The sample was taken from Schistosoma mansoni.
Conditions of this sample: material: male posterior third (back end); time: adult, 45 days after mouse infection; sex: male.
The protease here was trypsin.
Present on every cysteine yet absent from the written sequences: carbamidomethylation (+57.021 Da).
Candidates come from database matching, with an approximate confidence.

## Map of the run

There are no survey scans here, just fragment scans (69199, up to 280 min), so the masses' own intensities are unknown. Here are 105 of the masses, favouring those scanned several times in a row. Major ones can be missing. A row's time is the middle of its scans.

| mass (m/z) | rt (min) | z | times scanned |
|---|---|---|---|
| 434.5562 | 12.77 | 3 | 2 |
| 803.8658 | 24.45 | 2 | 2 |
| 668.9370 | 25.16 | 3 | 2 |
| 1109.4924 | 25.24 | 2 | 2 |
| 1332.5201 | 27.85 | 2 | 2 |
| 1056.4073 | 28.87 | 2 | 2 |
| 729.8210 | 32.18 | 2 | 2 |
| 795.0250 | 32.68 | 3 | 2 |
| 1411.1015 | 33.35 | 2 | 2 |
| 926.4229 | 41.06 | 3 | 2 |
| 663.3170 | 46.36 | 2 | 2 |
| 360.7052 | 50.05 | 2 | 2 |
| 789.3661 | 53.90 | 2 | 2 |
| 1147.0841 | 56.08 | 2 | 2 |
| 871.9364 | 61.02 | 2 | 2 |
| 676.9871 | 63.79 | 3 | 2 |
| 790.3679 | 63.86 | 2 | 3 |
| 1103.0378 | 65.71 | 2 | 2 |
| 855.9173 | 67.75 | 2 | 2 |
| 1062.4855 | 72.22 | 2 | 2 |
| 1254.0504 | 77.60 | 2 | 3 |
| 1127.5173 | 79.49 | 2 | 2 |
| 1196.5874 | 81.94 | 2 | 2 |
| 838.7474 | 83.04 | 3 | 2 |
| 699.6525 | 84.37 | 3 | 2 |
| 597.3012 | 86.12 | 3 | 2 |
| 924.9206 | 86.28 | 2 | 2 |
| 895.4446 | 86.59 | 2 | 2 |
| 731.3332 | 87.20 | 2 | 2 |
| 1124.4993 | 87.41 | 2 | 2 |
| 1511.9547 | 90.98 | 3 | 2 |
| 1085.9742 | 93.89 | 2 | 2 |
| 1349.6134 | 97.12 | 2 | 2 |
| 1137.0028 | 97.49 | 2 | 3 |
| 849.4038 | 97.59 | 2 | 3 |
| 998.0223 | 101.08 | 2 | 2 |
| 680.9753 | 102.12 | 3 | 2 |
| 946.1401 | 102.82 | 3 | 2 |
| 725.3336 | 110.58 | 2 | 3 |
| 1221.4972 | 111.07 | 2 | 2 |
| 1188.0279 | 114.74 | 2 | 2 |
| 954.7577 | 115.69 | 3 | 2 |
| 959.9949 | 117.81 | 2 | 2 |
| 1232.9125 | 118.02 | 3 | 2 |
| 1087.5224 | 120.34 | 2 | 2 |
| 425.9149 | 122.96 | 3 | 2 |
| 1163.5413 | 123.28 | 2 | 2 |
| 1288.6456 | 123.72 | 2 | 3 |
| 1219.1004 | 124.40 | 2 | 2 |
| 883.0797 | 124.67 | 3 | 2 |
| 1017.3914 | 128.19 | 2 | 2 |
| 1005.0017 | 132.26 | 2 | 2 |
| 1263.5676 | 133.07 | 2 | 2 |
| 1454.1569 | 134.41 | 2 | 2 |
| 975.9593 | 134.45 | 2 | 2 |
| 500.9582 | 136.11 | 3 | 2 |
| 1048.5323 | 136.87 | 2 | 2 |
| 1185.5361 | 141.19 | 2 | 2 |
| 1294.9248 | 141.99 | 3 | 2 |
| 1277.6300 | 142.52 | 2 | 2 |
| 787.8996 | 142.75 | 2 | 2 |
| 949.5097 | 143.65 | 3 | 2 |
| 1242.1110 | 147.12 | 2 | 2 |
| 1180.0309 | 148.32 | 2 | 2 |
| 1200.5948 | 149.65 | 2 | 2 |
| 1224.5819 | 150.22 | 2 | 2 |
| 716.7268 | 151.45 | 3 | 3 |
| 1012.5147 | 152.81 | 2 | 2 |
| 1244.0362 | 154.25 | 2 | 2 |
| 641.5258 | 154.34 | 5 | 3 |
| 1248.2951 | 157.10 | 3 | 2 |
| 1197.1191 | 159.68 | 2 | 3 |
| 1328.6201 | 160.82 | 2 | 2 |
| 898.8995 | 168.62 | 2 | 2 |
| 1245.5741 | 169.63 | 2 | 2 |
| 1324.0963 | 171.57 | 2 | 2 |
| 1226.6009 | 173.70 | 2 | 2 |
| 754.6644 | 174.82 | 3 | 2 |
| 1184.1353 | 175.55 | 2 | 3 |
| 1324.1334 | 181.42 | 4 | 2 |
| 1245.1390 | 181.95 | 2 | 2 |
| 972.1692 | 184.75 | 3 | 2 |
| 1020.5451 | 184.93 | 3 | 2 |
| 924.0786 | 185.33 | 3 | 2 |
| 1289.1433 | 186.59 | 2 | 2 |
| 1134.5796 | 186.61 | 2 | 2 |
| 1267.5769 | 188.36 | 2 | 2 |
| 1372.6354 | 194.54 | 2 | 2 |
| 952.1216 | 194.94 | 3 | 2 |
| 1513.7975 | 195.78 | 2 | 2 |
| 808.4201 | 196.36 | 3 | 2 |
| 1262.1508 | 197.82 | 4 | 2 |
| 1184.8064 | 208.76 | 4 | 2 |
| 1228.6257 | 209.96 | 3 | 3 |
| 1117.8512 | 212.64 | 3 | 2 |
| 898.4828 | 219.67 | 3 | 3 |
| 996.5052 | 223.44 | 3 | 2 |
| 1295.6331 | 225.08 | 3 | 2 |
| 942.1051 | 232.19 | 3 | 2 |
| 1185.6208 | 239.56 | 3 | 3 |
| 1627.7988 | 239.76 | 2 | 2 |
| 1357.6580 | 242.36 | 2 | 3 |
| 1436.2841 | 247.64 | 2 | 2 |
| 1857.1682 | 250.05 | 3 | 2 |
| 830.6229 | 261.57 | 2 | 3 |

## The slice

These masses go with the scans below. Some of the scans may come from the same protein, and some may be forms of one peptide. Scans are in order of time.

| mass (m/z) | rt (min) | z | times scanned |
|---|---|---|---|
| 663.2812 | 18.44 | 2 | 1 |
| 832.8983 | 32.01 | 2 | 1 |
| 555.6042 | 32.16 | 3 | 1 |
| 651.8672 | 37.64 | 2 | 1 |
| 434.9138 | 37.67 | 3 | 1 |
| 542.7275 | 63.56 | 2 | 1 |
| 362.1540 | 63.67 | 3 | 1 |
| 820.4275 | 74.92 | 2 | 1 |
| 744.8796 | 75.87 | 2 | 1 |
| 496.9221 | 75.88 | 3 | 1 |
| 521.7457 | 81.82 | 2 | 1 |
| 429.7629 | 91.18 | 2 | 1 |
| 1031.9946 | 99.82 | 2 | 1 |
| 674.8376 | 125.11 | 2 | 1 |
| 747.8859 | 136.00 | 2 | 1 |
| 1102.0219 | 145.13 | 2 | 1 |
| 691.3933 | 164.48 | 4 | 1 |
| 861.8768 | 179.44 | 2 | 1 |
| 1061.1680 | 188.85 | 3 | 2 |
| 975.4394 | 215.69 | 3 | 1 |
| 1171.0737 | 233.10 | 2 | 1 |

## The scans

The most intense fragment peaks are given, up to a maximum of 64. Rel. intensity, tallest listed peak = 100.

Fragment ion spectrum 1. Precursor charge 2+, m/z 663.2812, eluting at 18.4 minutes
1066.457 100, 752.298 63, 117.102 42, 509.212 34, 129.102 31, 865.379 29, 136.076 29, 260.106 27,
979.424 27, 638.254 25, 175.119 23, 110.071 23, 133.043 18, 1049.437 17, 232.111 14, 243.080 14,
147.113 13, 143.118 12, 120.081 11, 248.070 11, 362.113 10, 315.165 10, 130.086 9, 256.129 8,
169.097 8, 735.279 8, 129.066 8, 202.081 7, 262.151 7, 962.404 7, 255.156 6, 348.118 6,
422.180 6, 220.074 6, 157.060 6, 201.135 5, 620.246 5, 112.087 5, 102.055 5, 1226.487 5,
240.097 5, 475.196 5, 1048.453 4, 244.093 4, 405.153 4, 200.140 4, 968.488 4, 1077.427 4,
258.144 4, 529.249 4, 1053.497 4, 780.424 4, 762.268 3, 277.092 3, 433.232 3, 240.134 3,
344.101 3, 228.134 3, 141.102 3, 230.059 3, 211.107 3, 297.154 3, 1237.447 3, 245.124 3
Plausible peptides:
* VCSNLNESCSR (confident, 99%)
Source protein: Hypothetical Schistosoma spp. protein UPF0506 (A0A3Q0KNE4)
Interpreted peaks: E immonium at 102.055, R-NH3 immonium at 112.087, C(cam) immonium at 133.043, y_1 at 175.119, int. NL-CO at 200.140, int. SN at 202.081, int. CS-CO at 220.074, int. NL at 228.134, int. CS-H2O at 230.059, a_2 at 232.111, int. NE at 244.093, y_2-NH3 at 245.124, int. CS at 248.070, b_2 at 260.106, y_2 at 262.151, int. SNL-H2O at 297.154, int. SNL at 315.165, int. CSN-H2O at 344.101, int. CSN at 362.113, y_3-NH3 at 405.153, y_3 at 422.180, int. CSNL at 475.196, y_4 at 509.212, y_5-H2O at 620.246, y_5 at 638.254, y_6 at 752.298, y_7 at 865.379, y_8-NH3 at 962.404, y_8 at 979.424, y_9-H2O at 1048.453, y_9-NH3 at 1049.437, y_9 at 1066.457, y_10 at 1226.487

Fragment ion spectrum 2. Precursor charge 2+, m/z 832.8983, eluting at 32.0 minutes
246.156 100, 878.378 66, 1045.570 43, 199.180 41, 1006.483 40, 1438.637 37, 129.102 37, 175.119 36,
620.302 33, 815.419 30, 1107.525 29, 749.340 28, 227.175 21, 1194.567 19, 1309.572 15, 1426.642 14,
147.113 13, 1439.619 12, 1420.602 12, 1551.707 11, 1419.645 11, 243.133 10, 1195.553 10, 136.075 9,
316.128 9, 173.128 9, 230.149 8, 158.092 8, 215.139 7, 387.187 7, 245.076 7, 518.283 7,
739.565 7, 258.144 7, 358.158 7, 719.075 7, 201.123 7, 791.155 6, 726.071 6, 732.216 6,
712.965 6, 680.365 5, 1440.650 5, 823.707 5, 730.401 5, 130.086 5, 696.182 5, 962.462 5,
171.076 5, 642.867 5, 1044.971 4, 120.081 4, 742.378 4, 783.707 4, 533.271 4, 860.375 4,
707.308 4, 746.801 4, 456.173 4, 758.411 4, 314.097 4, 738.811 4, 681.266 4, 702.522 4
Plausible peptides:
* LLEDSTKEESATDAR (confident, 99%)
Source protein: C2H2-type domain-containing protein (A0A5K4F0M7)
Interpreted peaks: y_1-NH3 at 158.092, y_1 at 175.119, a_2 at 199.180, int. LE-CO at 215.139, b_2 at 227.175, int. TK at 230.149, int. LE at 243.133, int. ED at 245.076, y_2 at 246.156, int. KE at 258.144, int. LED at 358.158, int. KEE at 387.187, y_5 at 533.271, y_6 at 620.302, y_7 at 749.340, y_8-H2O at 860.375, y_8 at 878.378, y_9 at 1006.483, y_10 at 1107.525, y_11 at 1194.567, y_12 at 1309.572, b_13 at 1419.645, y_13-H2O at 1420.602, y_13 at 1438.637, y_14 at 1551.707

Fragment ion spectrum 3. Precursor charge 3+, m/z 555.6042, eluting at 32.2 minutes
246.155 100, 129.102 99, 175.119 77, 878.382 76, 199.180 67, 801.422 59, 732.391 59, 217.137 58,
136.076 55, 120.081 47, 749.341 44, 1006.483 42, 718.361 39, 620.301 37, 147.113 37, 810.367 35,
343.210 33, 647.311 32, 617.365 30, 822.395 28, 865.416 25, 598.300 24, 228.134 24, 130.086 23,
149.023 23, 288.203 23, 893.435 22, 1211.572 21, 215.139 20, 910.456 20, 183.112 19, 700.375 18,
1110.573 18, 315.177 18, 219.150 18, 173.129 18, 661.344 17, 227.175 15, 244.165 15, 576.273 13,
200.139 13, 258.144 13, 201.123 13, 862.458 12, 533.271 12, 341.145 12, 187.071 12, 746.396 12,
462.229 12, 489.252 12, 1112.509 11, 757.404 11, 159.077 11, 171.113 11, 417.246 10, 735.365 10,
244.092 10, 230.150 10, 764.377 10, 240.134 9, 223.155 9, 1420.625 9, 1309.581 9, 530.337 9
The same neutral mass as scan 2, at another charge and at about the same time. The peaks in common include scan 2's y_1, y_2, y_5, y_6, y_7, y_8, y_9 and y_12.
Plausible peptides:
* LLEDSTKEESATDAR (confident, 99%)
Source protein: C2H2-type domain-containing protein (A0A5K4F0M7)
Interpreted peaks: y_1 at 175.119, a_2 at 199.180, b_2 at 227.175, y_2 at 246.155, y_4 at 462.229, y_5 at 533.271, y_6 at 620.301, y_7 at 749.341, y_8 at 878.382, y_9 at 1006.483, y_12 at 1309.581, y_13-H2O at 1420.625

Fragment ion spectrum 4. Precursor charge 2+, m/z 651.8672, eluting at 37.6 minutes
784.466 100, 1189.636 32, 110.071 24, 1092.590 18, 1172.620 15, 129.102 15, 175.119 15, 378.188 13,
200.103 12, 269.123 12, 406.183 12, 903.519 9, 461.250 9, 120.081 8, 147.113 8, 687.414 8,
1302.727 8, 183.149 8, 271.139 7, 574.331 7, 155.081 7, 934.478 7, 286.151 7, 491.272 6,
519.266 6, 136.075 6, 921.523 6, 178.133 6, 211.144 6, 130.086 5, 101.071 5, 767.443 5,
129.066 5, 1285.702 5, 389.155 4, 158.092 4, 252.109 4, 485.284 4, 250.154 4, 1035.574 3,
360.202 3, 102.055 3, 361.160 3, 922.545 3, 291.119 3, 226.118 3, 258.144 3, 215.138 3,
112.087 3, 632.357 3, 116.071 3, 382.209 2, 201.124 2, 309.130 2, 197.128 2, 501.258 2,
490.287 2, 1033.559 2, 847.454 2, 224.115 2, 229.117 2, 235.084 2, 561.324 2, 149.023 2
Plausible peptides:
* LPGNHPLLTGQR (confident, 99%)
Source protein: H(+)-transporting two-sector ATPase (A0A3Q0KP48)
Interpreted peaks: Q immonium at 101.071, H immonium at 110.071, R-NH3 immonium at 112.087, int. PG at 155.081, y_1-NH3 at 158.092, y_1 at 175.119, a_2 at 183.149, int. LT-H2O at 197.128, b_2 at 211.144, int. LT at 215.138, int. NH-CO at 224.115, b_3-H2O at 250.154, int. NH at 252.109, int. PGN at 269.123, y_2-NH3 at 286.151, int. GNH at 309.130, y_3 at 360.202, b_4 at 382.209, int. PGNH at 406.183, y_4 at 461.250, a_5 at 491.272, b_5-H2O at 501.258, b_5 at 519.266, y_5 at 574.331, y_6 at 687.414, y_7-NH3 at 767.443, y_7 at 784.466, y_8-H2O at 903.519, y_8 at 921.523, y_9 at 1035.574, y_10 at 1092.590, y_11-NH3 at 1172.620, y_11 at 1189.636, precursor at 1302.727

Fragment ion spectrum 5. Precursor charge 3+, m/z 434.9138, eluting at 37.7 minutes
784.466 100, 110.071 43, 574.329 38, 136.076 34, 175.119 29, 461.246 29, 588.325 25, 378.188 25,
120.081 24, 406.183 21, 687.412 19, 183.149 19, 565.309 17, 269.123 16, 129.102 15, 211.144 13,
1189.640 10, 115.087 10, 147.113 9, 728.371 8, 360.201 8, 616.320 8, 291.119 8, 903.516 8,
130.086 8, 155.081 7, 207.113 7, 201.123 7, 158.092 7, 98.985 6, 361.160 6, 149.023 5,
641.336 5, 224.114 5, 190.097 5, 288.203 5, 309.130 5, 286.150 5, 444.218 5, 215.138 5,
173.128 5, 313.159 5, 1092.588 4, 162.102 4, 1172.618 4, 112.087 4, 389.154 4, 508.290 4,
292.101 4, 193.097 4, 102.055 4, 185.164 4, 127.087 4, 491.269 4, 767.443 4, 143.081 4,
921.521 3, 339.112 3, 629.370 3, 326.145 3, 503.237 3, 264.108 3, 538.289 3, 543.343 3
Same neutral mass as scan 4, in a different charge state and at about the same time. The peaks in common include that scan's y_3, y_4, y_5, y_6, y_7, y_8, y_10 and y_11.
Plausible peptides:
* LPGNHPLLTGQR (confident, 99%)
Source protein: H(+)-transporting two-sector ATPase (A0A3Q0KP48)
Interpreted peaks: H immonium at 110.071, R-NH3 immonium at 112.087, int. PG-CO at 127.087, int. PG at 155.081, y_1-NH3 at 158.092, y_1 at 175.119, a_2 at 183.149, b_2 at 211.144, int. LT at 215.138, int. PGN at 269.123, y_2-NH3 at 286.150, int. GNH at 309.130, y_3 at 360.201, int. PGNH at 406.183, y_4-NH3 at 444.218, y_4 at 461.246, int. PGNHP at 503.237, y_10-NH3^2 at 538.289, y_5 at 574.329, a_6 at 588.325, b_6 at 616.320, y_6 at 687.412, y_7-NH3 at 767.443, y_7 at 784.466, y_8-H2O at 903.516, y_8 at 921.521, y_10 at 1092.588, y_11-NH3 at 1172.618, y_11 at 1189.640

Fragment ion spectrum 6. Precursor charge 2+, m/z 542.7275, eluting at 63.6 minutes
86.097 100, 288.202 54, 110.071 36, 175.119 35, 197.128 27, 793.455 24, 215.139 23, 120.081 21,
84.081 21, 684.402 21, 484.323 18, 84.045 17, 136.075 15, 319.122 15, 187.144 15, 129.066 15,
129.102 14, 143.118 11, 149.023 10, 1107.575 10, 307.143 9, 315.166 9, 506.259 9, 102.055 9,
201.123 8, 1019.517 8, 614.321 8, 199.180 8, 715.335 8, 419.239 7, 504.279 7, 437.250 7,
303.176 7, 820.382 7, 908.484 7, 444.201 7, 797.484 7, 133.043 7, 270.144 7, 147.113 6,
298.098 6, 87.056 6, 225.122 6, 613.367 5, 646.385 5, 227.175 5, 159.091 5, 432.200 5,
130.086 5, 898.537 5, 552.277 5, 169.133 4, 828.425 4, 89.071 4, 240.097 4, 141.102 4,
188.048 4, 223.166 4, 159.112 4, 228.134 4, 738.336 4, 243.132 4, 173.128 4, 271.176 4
Plausible peptides:
* CWFFHCK (fairly confident, 90%)
Source protein: Hypothetical Schistosoma spp. protein UPF0506 (A0A3Q0KNE4)
Interpreted peaks: K-NH3 immonium at 84.081, H immonium at 110.071, F immonium at 120.081, y_1-H2O at 129.102, y_1-NH3 at 130.086, a_1 at 133.043, y_1 at 147.113, W immonium at 159.091, y_2 at 307.143, a_2 at 319.122, y_3 at 444.201, y_5 at 738.336
Probable co-eluting peptide: VSTLAEPLVR (2+), giving y_1 at 175.119, y_4 at 484.323, y_5 at 613.367, y_6 at 684.402, y_7 at 797.484, y_8 at 898.537

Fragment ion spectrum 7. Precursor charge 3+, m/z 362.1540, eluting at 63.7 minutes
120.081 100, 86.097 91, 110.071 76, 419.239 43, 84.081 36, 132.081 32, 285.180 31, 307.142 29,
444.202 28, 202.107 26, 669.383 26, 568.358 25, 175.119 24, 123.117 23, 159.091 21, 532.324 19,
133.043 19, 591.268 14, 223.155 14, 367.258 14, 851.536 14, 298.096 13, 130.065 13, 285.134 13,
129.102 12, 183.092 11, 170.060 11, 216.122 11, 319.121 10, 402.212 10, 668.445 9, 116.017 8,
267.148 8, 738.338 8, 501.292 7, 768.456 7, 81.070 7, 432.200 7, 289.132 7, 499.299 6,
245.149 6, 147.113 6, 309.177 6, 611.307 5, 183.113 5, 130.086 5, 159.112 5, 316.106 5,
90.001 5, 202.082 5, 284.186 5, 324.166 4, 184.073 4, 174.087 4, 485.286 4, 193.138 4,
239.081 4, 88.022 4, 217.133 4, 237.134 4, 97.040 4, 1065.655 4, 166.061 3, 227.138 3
The same neutral mass as scan 6, in a different charge state and at about the same time. The peaks in common include scan 6's y_1, y_2, y_3 and y_5.
Plausible peptides:
* CWFFHCK (confident, 99%)
Source protein: Hypothetical Schistosoma spp. protein UPF0506 (A0A3Q0KNE4)
Interpreted peaks: K-NH3 immonium at 84.081, H immonium at 110.071, F immonium at 120.081, y_1-H2O at 129.102, y_1-NH3 at 130.086, a_1 at 133.043, y_1 at 147.113, W immonium at 159.091, y_2-H2O at 289.132, y_2 at 307.142, a_2 at 319.121, int. FFH at 432.200, y_3 at 444.202, y_4 at 591.268, y_5 at 738.338

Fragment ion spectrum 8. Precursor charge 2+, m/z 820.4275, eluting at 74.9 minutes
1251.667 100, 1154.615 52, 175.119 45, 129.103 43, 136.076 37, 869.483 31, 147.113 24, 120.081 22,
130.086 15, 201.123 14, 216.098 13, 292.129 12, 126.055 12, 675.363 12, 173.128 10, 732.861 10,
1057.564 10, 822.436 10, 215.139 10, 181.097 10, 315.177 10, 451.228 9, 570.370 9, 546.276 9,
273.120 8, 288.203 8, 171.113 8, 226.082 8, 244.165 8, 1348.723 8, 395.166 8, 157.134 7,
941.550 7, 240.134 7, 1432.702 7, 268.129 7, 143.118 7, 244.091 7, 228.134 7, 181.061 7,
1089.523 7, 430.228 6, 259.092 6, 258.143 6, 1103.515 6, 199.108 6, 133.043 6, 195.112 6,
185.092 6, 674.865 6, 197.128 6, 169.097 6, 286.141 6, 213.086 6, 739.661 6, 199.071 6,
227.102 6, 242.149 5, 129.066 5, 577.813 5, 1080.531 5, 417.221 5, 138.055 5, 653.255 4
Plausible peptides:
* YQPPPSTPILEQNR (confident, 99%)
Source protein: C2H2-type domain-containing protein (A0A5K4F0M7)
Interpreted peaks: Y immonium at 136.076, y_1 at 175.119, int. PST-H2O at 268.129, int. PST at 286.141, b_2 at 292.129, y_3 at 417.221, y_10^2 at 577.813, y_12^2 at 674.865, y_7 at 869.483, y_9 at 1057.564, y_10 at 1154.615, y_11 at 1251.667, y_12 at 1348.723

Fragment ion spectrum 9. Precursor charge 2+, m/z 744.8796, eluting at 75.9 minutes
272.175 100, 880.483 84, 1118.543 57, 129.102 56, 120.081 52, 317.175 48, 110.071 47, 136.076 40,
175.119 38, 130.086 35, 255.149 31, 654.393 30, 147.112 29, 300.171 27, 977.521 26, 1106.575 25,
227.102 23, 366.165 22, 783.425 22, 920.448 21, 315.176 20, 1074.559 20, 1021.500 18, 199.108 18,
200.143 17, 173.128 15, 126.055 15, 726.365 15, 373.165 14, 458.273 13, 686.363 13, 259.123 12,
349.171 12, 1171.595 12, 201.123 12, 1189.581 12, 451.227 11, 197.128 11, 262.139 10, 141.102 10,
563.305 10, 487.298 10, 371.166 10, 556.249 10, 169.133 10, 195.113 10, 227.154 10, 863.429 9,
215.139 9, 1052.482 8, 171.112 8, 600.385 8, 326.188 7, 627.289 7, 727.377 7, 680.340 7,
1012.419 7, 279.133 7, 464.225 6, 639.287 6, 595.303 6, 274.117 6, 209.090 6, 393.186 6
Plausible peptides:
* WIAPTGHYTLSDK (confident, 99%)
Source protein: H(+)-transporting two-sector ATPase (A0A3Q0KP48)
Interpreted peaks: H immonium at 110.071, y_1-H2O at 129.102, y_1-NH3 at 130.086, Y immonium at 136.076, y_1 at 147.112, y_2 at 262.139, a_2 at 272.175, b_2 at 300.171, y_3 at 349.171, int. PTGH at 393.186, int. PTGHY at 556.249, y_5 at 563.305, y_11^2 at 595.303, y_6 at 726.365, y_7 at 863.429, y_8 at 920.448, y_9 at 1021.500, y_10 at 1118.543, y_11 at 1189.581

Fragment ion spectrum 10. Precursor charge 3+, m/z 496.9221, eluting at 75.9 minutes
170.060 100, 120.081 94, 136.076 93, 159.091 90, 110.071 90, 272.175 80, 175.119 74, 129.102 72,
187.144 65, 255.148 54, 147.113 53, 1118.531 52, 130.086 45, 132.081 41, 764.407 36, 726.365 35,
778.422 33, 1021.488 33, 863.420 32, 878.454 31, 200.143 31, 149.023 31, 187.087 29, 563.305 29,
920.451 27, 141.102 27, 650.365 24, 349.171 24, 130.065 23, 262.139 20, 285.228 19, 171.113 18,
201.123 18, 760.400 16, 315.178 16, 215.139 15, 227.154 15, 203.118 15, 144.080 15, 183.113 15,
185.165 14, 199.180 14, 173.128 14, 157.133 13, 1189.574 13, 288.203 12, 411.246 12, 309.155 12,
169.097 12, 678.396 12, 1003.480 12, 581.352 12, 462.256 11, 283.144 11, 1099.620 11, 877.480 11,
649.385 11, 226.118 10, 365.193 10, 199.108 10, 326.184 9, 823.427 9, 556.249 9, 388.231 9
The same neutral mass as scan 9, in a different charge state and at about the same time. Recurring here: scan 9's y_3, y_5, y_6, y_7, y_8, y_9, y_10 and y_11.
Plausible peptides:
* WIAPTGHYTLSDK (confident, 99%)
Source protein: H(+)-transporting two-sector ATPase (A0A3Q0KP48)
Interpreted peaks: H immonium at 110.071, y_1-H2O at 129.102, y_1-NH3 at 130.086, Y immonium at 136.076, y_1 at 147.113, W immonium at 159.091, y_2 at 262.139, a_2 at 272.175, y_3 at 349.171, y_4 at 462.256, int. PTGHY at 556.249, y_5 at 563.305, y_6 at 726.365, y_7 at 863.420, y_8 at 920.451, y_9-H2O at 1003.480, y_9 at 1021.488, y_10 at 1118.531, y_11 at 1189.574

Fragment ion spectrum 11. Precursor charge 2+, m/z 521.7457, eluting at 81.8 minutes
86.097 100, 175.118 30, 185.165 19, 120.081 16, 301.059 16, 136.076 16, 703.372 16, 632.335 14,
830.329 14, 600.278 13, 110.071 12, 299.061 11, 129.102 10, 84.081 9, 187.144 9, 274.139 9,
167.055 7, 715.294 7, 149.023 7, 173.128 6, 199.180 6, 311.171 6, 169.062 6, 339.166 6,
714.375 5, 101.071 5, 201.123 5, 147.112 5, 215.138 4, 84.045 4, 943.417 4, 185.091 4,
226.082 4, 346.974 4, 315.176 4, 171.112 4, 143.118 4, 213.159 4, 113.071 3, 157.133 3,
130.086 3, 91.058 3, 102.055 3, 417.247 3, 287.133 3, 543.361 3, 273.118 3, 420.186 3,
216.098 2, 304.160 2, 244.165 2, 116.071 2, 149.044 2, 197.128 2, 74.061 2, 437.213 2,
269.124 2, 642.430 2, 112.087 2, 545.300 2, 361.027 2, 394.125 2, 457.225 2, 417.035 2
Plausible peptides:
* VLDDYFDR (confident, 99%)
Source protein: H(+)-transporting two-sector ATPase (A0A3Q0KP48)
Interpreted peaks: L/I immonium at 86.097, R-NH3 immonium at 112.087, F immonium at 120.081, Y immonium at 136.076, y_1 at 175.118, a_2 at 185.165, b_2 at 213.159, y_2-NH3 at 273.118, int. DDY at 394.125, y_3-NH3 at 420.186, y_3 at 437.213, y_4 at 600.278, y_6 at 830.329, y_7 at 943.417

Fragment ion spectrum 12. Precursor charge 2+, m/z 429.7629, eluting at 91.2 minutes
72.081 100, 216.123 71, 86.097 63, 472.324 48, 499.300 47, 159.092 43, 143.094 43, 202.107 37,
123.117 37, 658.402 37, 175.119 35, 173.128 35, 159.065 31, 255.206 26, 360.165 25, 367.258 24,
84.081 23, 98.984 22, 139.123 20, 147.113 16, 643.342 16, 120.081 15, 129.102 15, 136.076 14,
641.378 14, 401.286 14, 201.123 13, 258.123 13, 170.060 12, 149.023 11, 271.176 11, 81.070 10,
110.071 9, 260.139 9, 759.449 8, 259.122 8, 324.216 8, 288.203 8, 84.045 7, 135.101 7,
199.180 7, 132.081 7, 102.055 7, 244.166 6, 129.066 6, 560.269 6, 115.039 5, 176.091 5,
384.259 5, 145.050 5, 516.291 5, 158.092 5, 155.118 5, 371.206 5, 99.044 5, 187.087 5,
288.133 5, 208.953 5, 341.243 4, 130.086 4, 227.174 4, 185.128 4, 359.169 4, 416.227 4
Plausible peptides:
* VTWALIR (confident, 99%)
Source protein: H(+)-transporting two-sector ATPase (A0A3Q0KP48)
Interpreted peaks: V immonium at 72.081, L/I immonium at 86.097, y_1-NH3 at 158.092, W immonium at 159.092, a_2 at 173.128, y_1 at 175.119, b_2 at 201.123, y_2-NH3 at 271.176, y_2 at 288.203, int. TWA at 359.169, int. WAL at 371.206, y_3-NH3 at 384.259, y_3 at 401.286, y_4 at 472.324, y_5-NH3 at 641.378, y_5 at 658.402, y_6 at 759.449

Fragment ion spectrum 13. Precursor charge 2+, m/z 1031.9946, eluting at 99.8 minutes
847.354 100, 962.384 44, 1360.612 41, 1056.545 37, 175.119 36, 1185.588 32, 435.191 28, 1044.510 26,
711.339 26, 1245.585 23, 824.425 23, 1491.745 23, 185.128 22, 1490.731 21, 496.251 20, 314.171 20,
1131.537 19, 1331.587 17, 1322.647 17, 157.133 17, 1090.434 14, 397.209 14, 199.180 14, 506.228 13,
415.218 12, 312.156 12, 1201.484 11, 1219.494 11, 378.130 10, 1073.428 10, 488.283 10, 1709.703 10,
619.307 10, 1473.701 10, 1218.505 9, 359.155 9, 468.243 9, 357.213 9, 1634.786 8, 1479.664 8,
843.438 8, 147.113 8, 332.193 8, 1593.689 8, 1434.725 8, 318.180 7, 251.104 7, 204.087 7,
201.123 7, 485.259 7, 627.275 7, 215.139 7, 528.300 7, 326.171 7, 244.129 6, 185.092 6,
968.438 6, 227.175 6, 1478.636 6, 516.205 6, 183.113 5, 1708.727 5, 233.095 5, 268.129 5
Plausible peptides:
* IIKDDFLQQN[Deamidated]GYSSYDR (confident, 99%)
Source protein: H(+)-transporting two-sector ATPase (A0A3Q0KP48)
Interpreted peaks: y_1 at 175.119, a_2 at 199.180, b_2 at 227.175, int. IKD at 357.213, int. KDD at 359.155, int. DDF at 378.130, y_3-H2O at 435.191, int. KDDF at 506.228, y_5 at 627.275, y_7 at 847.354, y_8 at 962.384, y_9-NH3 at 1073.428, y_9 at 1090.434, y_10-NH3 at 1201.484, y_10 at 1218.505, y_11 at 1331.587, y_12 at 1478.636, y_13 at 1593.689, y_14 at 1708.727

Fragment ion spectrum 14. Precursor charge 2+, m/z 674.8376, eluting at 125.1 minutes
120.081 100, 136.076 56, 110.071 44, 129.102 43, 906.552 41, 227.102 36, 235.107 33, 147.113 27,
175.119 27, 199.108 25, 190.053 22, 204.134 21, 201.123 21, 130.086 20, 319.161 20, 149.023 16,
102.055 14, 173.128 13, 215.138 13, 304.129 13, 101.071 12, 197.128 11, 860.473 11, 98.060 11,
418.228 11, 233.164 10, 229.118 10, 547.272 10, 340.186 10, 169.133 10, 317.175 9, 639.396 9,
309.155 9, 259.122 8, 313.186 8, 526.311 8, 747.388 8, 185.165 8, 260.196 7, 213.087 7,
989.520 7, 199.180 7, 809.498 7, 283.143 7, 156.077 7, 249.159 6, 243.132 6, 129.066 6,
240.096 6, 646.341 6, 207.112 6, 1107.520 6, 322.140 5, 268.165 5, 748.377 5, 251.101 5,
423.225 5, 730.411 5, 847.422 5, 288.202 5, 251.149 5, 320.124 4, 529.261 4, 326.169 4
Plausible peptides:
* DFPELTVEVN[Deamidated]GK (confident, 99%)
Source protein: H(+)-transporting two-sector ATPase (A0A3Q0KP48)
Interpreted peaks: E immonium at 102.055, F immonium at 120.081, y_1-H2O at 129.102, y_1-NH3 at 130.086, y_1 at 147.113, y_2 at 204.134, a_2 at 235.107, y_3 at 319.161, int. PEL at 340.186, y_4 at 418.228, y_5-H2O at 529.261, y_5 at 547.272, y_6 at 646.341, y_7 at 747.388, y_8 at 860.473, y_9 at 989.520

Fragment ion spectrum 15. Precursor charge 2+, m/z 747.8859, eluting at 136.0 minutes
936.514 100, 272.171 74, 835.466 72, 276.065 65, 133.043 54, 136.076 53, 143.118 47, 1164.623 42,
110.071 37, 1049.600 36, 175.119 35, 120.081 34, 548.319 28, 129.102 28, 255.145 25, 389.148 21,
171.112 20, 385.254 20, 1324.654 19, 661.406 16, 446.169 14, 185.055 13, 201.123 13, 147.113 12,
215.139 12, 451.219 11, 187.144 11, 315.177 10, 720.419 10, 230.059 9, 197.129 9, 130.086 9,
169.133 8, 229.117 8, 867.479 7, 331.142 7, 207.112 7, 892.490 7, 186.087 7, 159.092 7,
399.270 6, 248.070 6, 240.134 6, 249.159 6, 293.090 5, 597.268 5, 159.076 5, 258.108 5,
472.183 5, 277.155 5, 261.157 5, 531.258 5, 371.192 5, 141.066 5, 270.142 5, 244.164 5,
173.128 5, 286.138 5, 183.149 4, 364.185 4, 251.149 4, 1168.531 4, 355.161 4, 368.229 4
Plausible peptides:
* GICDLTSSIYIPR (confident, 99%)
Source protein: H(+)-transporting two-sector ATPase (A0A3Q0KP48)
Interpreted peaks: C(cam) immonium at 133.043, Y immonium at 136.076, a_2 at 143.118, b_2 at 171.112, int. SI-CO at 173.128, y_1 at 175.119, int. LT-CO at 187.144, int. LT-H2O at 197.129, int. SI at 201.123, int. LT at 215.139, int. DL at 229.117, int. CD-CO at 248.070, int. IY-CO at 249.159, y_2-NH3 at 255.145, y_2 at 272.171, int. CD at 276.065, int. IY at 277.155, b_3 at 331.142, int. SIY at 364.185, y_3-NH3 at 368.229, y_3 at 385.254, int. ICD at 389.148, b_4 at 446.169, int. SSIY at 451.219, y_4 at 548.319, y_5 at 661.406, y_7 at 835.466, y_8 at 936.514, y_9 at 1049.600, y_10 at 1164.623, y_11 at 1324.654

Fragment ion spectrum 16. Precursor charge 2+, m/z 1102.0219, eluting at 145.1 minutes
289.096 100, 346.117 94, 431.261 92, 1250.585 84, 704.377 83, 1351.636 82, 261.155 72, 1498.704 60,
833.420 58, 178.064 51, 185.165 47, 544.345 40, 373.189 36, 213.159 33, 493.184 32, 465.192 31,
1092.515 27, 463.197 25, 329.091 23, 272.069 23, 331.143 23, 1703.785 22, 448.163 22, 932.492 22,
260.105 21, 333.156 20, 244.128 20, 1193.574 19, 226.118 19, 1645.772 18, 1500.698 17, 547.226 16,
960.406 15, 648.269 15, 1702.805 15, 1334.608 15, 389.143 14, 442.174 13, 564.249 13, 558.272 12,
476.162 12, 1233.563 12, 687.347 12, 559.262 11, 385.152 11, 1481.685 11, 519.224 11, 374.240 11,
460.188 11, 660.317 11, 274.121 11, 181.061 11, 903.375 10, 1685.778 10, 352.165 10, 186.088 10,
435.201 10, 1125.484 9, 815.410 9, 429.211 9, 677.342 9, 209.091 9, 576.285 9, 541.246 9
Plausible peptides:
* LVCQGFFTGTCVECLGINK (confident, 99%)
Source protein: Hypothetical Schistosoma spp. protein UPF0506 (A0A3Q0KNE4)
Interpreted peaks: a_2 at 185.165, int. QG at 186.088, b_2 at 213.159, y_2-NH3 at 244.128, int. VC at 260.105, y_2 at 261.155, int. CL at 274.121, int. CQ at 289.096, int. CLG at 331.143, int. QGF at 333.156, int. CQG at 346.117, int. GFF at 352.165, b_3 at 373.189, y_3 at 374.240, y_4 at 431.261, int. ECLG at 460.188, int. CQGF at 493.184, b_5-NH3 at 541.246, y_5 at 544.345, b_5 at 558.272, y_6-NH3 at 687.347, y_6 at 704.377, y_7-H2O at 815.410, y_7 at 833.420, y_8 at 932.492, y_9 at 1092.515, y_10 at 1193.574, y_11-NH3 at 1233.563, y_11 at 1250.585, y_12-NH3 at 1334.608, y_12 at 1351.636, y_13 at 1498.704, y_14 at 1645.772, y_15-NH3 at 1685.778, y_15 at 1702.805

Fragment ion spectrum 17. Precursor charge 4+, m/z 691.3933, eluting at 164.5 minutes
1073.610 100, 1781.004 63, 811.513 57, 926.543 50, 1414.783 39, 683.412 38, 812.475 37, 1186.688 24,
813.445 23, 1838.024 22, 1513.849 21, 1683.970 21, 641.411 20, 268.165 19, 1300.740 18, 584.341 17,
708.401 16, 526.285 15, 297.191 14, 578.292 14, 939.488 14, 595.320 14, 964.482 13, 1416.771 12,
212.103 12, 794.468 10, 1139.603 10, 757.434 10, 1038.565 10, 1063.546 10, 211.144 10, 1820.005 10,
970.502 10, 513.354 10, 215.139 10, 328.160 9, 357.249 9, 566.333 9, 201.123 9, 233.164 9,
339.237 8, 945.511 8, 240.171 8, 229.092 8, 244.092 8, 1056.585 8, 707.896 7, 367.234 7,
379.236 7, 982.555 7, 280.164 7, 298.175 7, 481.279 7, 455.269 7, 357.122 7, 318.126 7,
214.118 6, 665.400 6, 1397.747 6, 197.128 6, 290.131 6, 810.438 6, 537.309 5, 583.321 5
Plausible peptides:
* TGKPLSVELGPGIVNNIFDGIQRPLK (confident, 99%)
Source protein: H(+)-transporting two-sector ATPase (A0A3Q0KP48)
Interpreted peaks: int. LS at 201.123, int. PL at 211.144, int. GPG at 212.103, int. VN at 214.118, int. NN at 229.092, int. LGP at 268.165, int. PLS-H2O at 280.164, int. PLS at 298.175, int. VNN at 328.160, y_3-H2O at 339.237, y_3 at 357.249, int. PGIV at 367.234, y_8-NH3^2 at 455.269, int. PGIVN at 481.279, y_4 at 513.354, int. PLSVE at 526.285, y_9^2 at 537.309, b_6-H2O at 566.333, b_6 at 584.341, int. PGIVNN at 595.320, y_5 at 641.411, b_7-H2O at 665.400, b_7 at 683.412, y_12^2 at 707.896, y_13^2 at 757.434, y_7 at 811.513, y_8 at 926.543, b_10 at 982.555, y_9-NH3 at 1056.585, y_9 at 1073.610, y_10 at 1186.688, y_11 at 1300.740, y_12-NH3 at 1397.747, y_12 at 1414.783, y_13 at 1513.849, y_15 at 1683.970, y_16 at 1781.004, b_18-NH3 at 1820.005, y_17 at 1838.024

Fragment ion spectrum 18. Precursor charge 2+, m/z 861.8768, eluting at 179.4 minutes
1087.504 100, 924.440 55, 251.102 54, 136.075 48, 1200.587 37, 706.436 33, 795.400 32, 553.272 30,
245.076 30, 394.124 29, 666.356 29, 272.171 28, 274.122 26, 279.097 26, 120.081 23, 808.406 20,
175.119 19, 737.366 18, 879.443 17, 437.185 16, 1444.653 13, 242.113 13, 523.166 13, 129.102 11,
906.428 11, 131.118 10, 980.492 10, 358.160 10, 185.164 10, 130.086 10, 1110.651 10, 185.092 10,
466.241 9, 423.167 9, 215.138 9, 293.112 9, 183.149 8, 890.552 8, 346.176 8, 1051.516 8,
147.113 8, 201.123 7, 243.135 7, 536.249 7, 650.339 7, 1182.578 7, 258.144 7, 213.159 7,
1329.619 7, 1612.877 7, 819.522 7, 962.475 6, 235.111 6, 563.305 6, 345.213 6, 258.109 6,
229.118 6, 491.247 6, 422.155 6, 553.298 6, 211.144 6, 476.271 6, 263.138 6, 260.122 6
Plausible peptides:
* DYDELYEEISSGFR (confident, 99%)
Source protein: H(+)-transporting two-sector ATPase (A0A3Q0KP48)
Interpreted peaks: F immonium at 120.081, Y immonium at 136.075, y_1 at 175.119, int. IS at 201.123, int. EL-CO at 215.138, int. EL at 243.135, int. DE at 245.076, a_2 at 251.102, b_2 at 279.097, int. YE at 293.112, int. DEL at 358.160, b_3 at 394.124, int. YEE at 422.155, y_4 at 466.241, b_4 at 523.166, y_5-NH3 at 536.249, y_5 at 553.272, y_6 at 666.356, y_7 at 795.400, y_8-H2O at 906.428, y_8 at 924.440, y_9 at 1087.504, y_10-H2O at 1182.578, y_10 at 1200.587, y_11 at 1329.619, y_12 at 1444.653

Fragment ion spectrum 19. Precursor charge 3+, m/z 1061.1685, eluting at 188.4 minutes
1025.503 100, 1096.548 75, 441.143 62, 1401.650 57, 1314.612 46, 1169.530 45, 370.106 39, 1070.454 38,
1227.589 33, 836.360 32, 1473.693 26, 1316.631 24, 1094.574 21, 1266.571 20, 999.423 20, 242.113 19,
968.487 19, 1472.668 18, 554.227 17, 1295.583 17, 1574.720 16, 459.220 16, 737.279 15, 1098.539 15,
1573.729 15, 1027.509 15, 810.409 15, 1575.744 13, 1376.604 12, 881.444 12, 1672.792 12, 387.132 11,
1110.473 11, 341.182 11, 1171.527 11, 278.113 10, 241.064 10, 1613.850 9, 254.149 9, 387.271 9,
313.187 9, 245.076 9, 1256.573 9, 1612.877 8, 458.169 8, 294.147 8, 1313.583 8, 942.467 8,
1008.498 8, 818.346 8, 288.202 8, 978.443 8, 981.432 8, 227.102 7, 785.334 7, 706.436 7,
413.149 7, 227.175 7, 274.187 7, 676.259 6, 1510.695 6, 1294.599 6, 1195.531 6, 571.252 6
Plausible peptides:
* ESHYGYVYAVSGPVVTASSMAGSAMYELVR (confident, 99%)
Source protein: H(+)-transporting two-sector ATPase (A0A3Q0KP48)
Interpreted peaks: int. SGP at 242.113, int. GPV at 254.149, y_2 at 274.187, int. VSGP at 341.182, y_3 at 387.271, b_6 at 737.279, y_6 at 810.409, b_7-H2O at 818.346, b_7 at 836.360, y_7 at 881.444, y_8 at 968.487, b_8 at 999.423, y_9-NH3 at 1008.498, y_9 at 1025.503, b_9 at 1070.454, y_10 at 1096.548, b_10 at 1169.530, y_11 at 1227.589, b_11 at 1256.573, b_12-H2O at 1295.583, b_12 at 1313.583, y_12 at 1314.612, y_13 at 1401.650, y_14 at 1472.668, y_15 at 1573.729, y_15 isotope at 1574.720, y_16 at 1672.792

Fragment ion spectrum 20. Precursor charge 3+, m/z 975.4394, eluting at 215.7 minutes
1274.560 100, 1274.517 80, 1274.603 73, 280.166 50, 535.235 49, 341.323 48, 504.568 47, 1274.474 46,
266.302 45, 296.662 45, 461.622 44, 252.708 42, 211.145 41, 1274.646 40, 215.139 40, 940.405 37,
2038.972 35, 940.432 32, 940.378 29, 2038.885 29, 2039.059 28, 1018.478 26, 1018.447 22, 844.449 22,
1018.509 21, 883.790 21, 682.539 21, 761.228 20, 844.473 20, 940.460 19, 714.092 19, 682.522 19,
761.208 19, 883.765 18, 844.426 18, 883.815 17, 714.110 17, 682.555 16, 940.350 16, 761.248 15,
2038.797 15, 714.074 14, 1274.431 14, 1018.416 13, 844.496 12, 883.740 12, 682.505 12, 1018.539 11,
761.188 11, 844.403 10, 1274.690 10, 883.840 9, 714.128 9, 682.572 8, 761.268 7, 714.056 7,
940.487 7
Plausible peptides: no reliable match

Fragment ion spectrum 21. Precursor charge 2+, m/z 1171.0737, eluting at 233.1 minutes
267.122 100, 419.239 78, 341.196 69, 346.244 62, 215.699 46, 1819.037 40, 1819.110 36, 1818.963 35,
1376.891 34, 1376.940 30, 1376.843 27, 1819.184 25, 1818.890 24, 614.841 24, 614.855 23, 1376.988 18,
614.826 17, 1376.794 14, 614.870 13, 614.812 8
Plausible peptides: unassigned

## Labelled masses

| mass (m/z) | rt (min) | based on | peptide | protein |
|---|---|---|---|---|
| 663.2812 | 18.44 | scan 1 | VCSNLNESCSR | Hypothetical Schistosoma spp. protein UPF0506 (A0A3Q0KNE4) |
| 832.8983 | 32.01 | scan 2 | LLEDSTKEESATDAR | C2H2-type domain-containing protein (A0A5K4F0M7) |
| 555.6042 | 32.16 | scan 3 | LLEDSTKEESATDAR | C2H2-type domain-containing protein (A0A5K4F0M7) |
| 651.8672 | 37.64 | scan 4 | LPGNHPLLTGQR | H(+)-transporting two-sector ATPase (A0A3Q0KP48) |
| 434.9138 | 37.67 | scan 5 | LPGNHPLLTGQR | H(+)-transporting two-sector ATPase (A0A3Q0KP48) |
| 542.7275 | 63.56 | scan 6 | CWFFHCK | Hypothetical Schistosoma spp. protein UPF0506 (A0A3Q0KNE4) |
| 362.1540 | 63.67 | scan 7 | CWFFHCK | Hypothetical Schistosoma spp. protein UPF0506 (A0A3Q0KNE4) |
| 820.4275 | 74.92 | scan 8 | YQPPPSTPILEQNR | C2H2-type domain-containing protein (A0A5K4F0M7) |
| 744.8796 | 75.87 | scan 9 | WIAPTGHYTLSDK | H(+)-transporting two-sector ATPase (A0A3Q0KP48) |
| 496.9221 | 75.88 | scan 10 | WIAPTGHYTLSDK | H(+)-transporting two-sector ATPase (A0A3Q0KP48) |
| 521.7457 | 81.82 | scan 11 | VLDDYFDR | H(+)-transporting two-sector ATPase (A0A3Q0KP48) |
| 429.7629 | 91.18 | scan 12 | VTWALIR | H(+)-transporting two-sector ATPase (A0A3Q0KP48) |
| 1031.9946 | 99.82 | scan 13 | IIKDDFLQQN[Deamidated]GYSSYDR | H(+)-transporting two-sector ATPase (A0A3Q0KP48) |
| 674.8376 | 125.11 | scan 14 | DFPELTVEVN[Deamidated]GK | H(+)-transporting two-sector ATPase (A0A3Q0KP48) |
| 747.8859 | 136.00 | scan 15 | GICDLTSSIYIPR | H(+)-transporting two-sector ATPase (A0A3Q0KP48) |
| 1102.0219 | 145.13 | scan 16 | LVCQGFFTGTCVECLGINK | Hypothetical Schistosoma spp. protein UPF0506 (A0A3Q0KNE4) |
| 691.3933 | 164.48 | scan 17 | TGKPLSVELGPGIVNNIFDGIQRPLK | H(+)-transporting two-sector ATPase (A0A3Q0KP48) |
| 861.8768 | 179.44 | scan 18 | DYDELYEEISSGFR | H(+)-transporting two-sector ATPase (A0A3Q0KP48) |
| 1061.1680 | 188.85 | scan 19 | ESHYGYVYAVSGPVVTASSMAGSAMYELVR | H(+)-transporting two-sector ATPase (A0A3Q0KP48) |
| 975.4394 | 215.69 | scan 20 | unknown | - |
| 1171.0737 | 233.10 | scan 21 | unknown | - |

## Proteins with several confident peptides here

- Scans 1, 6, 7 and 16: 3 peptides of Hypothetical Schistosoma spp. protein UPF0506 (A0A3Q0KNE4). These scans cover residues 31-41, 51-69 and 82-88 of its 117 residues.
- Scans 2, 3 and 8: 2 peptides of C2H2-type domain-containing protein (A0A5K4F0M7). These scans cover residues 116-129 and 519-533 of its 582 residues.
- Scans 4, 5, 9, 10, 11, 12, 13, 14, 15, 17, 18 and 19: 10 peptides of H(+)-transporting two-sector ATPase (A0A3Q0KP48). These scans cover residues 16-45, 83-121, 179-191, 222-233, 291-302, 462-469, 516-532, 567-573 and 602-615 of its 620 residues.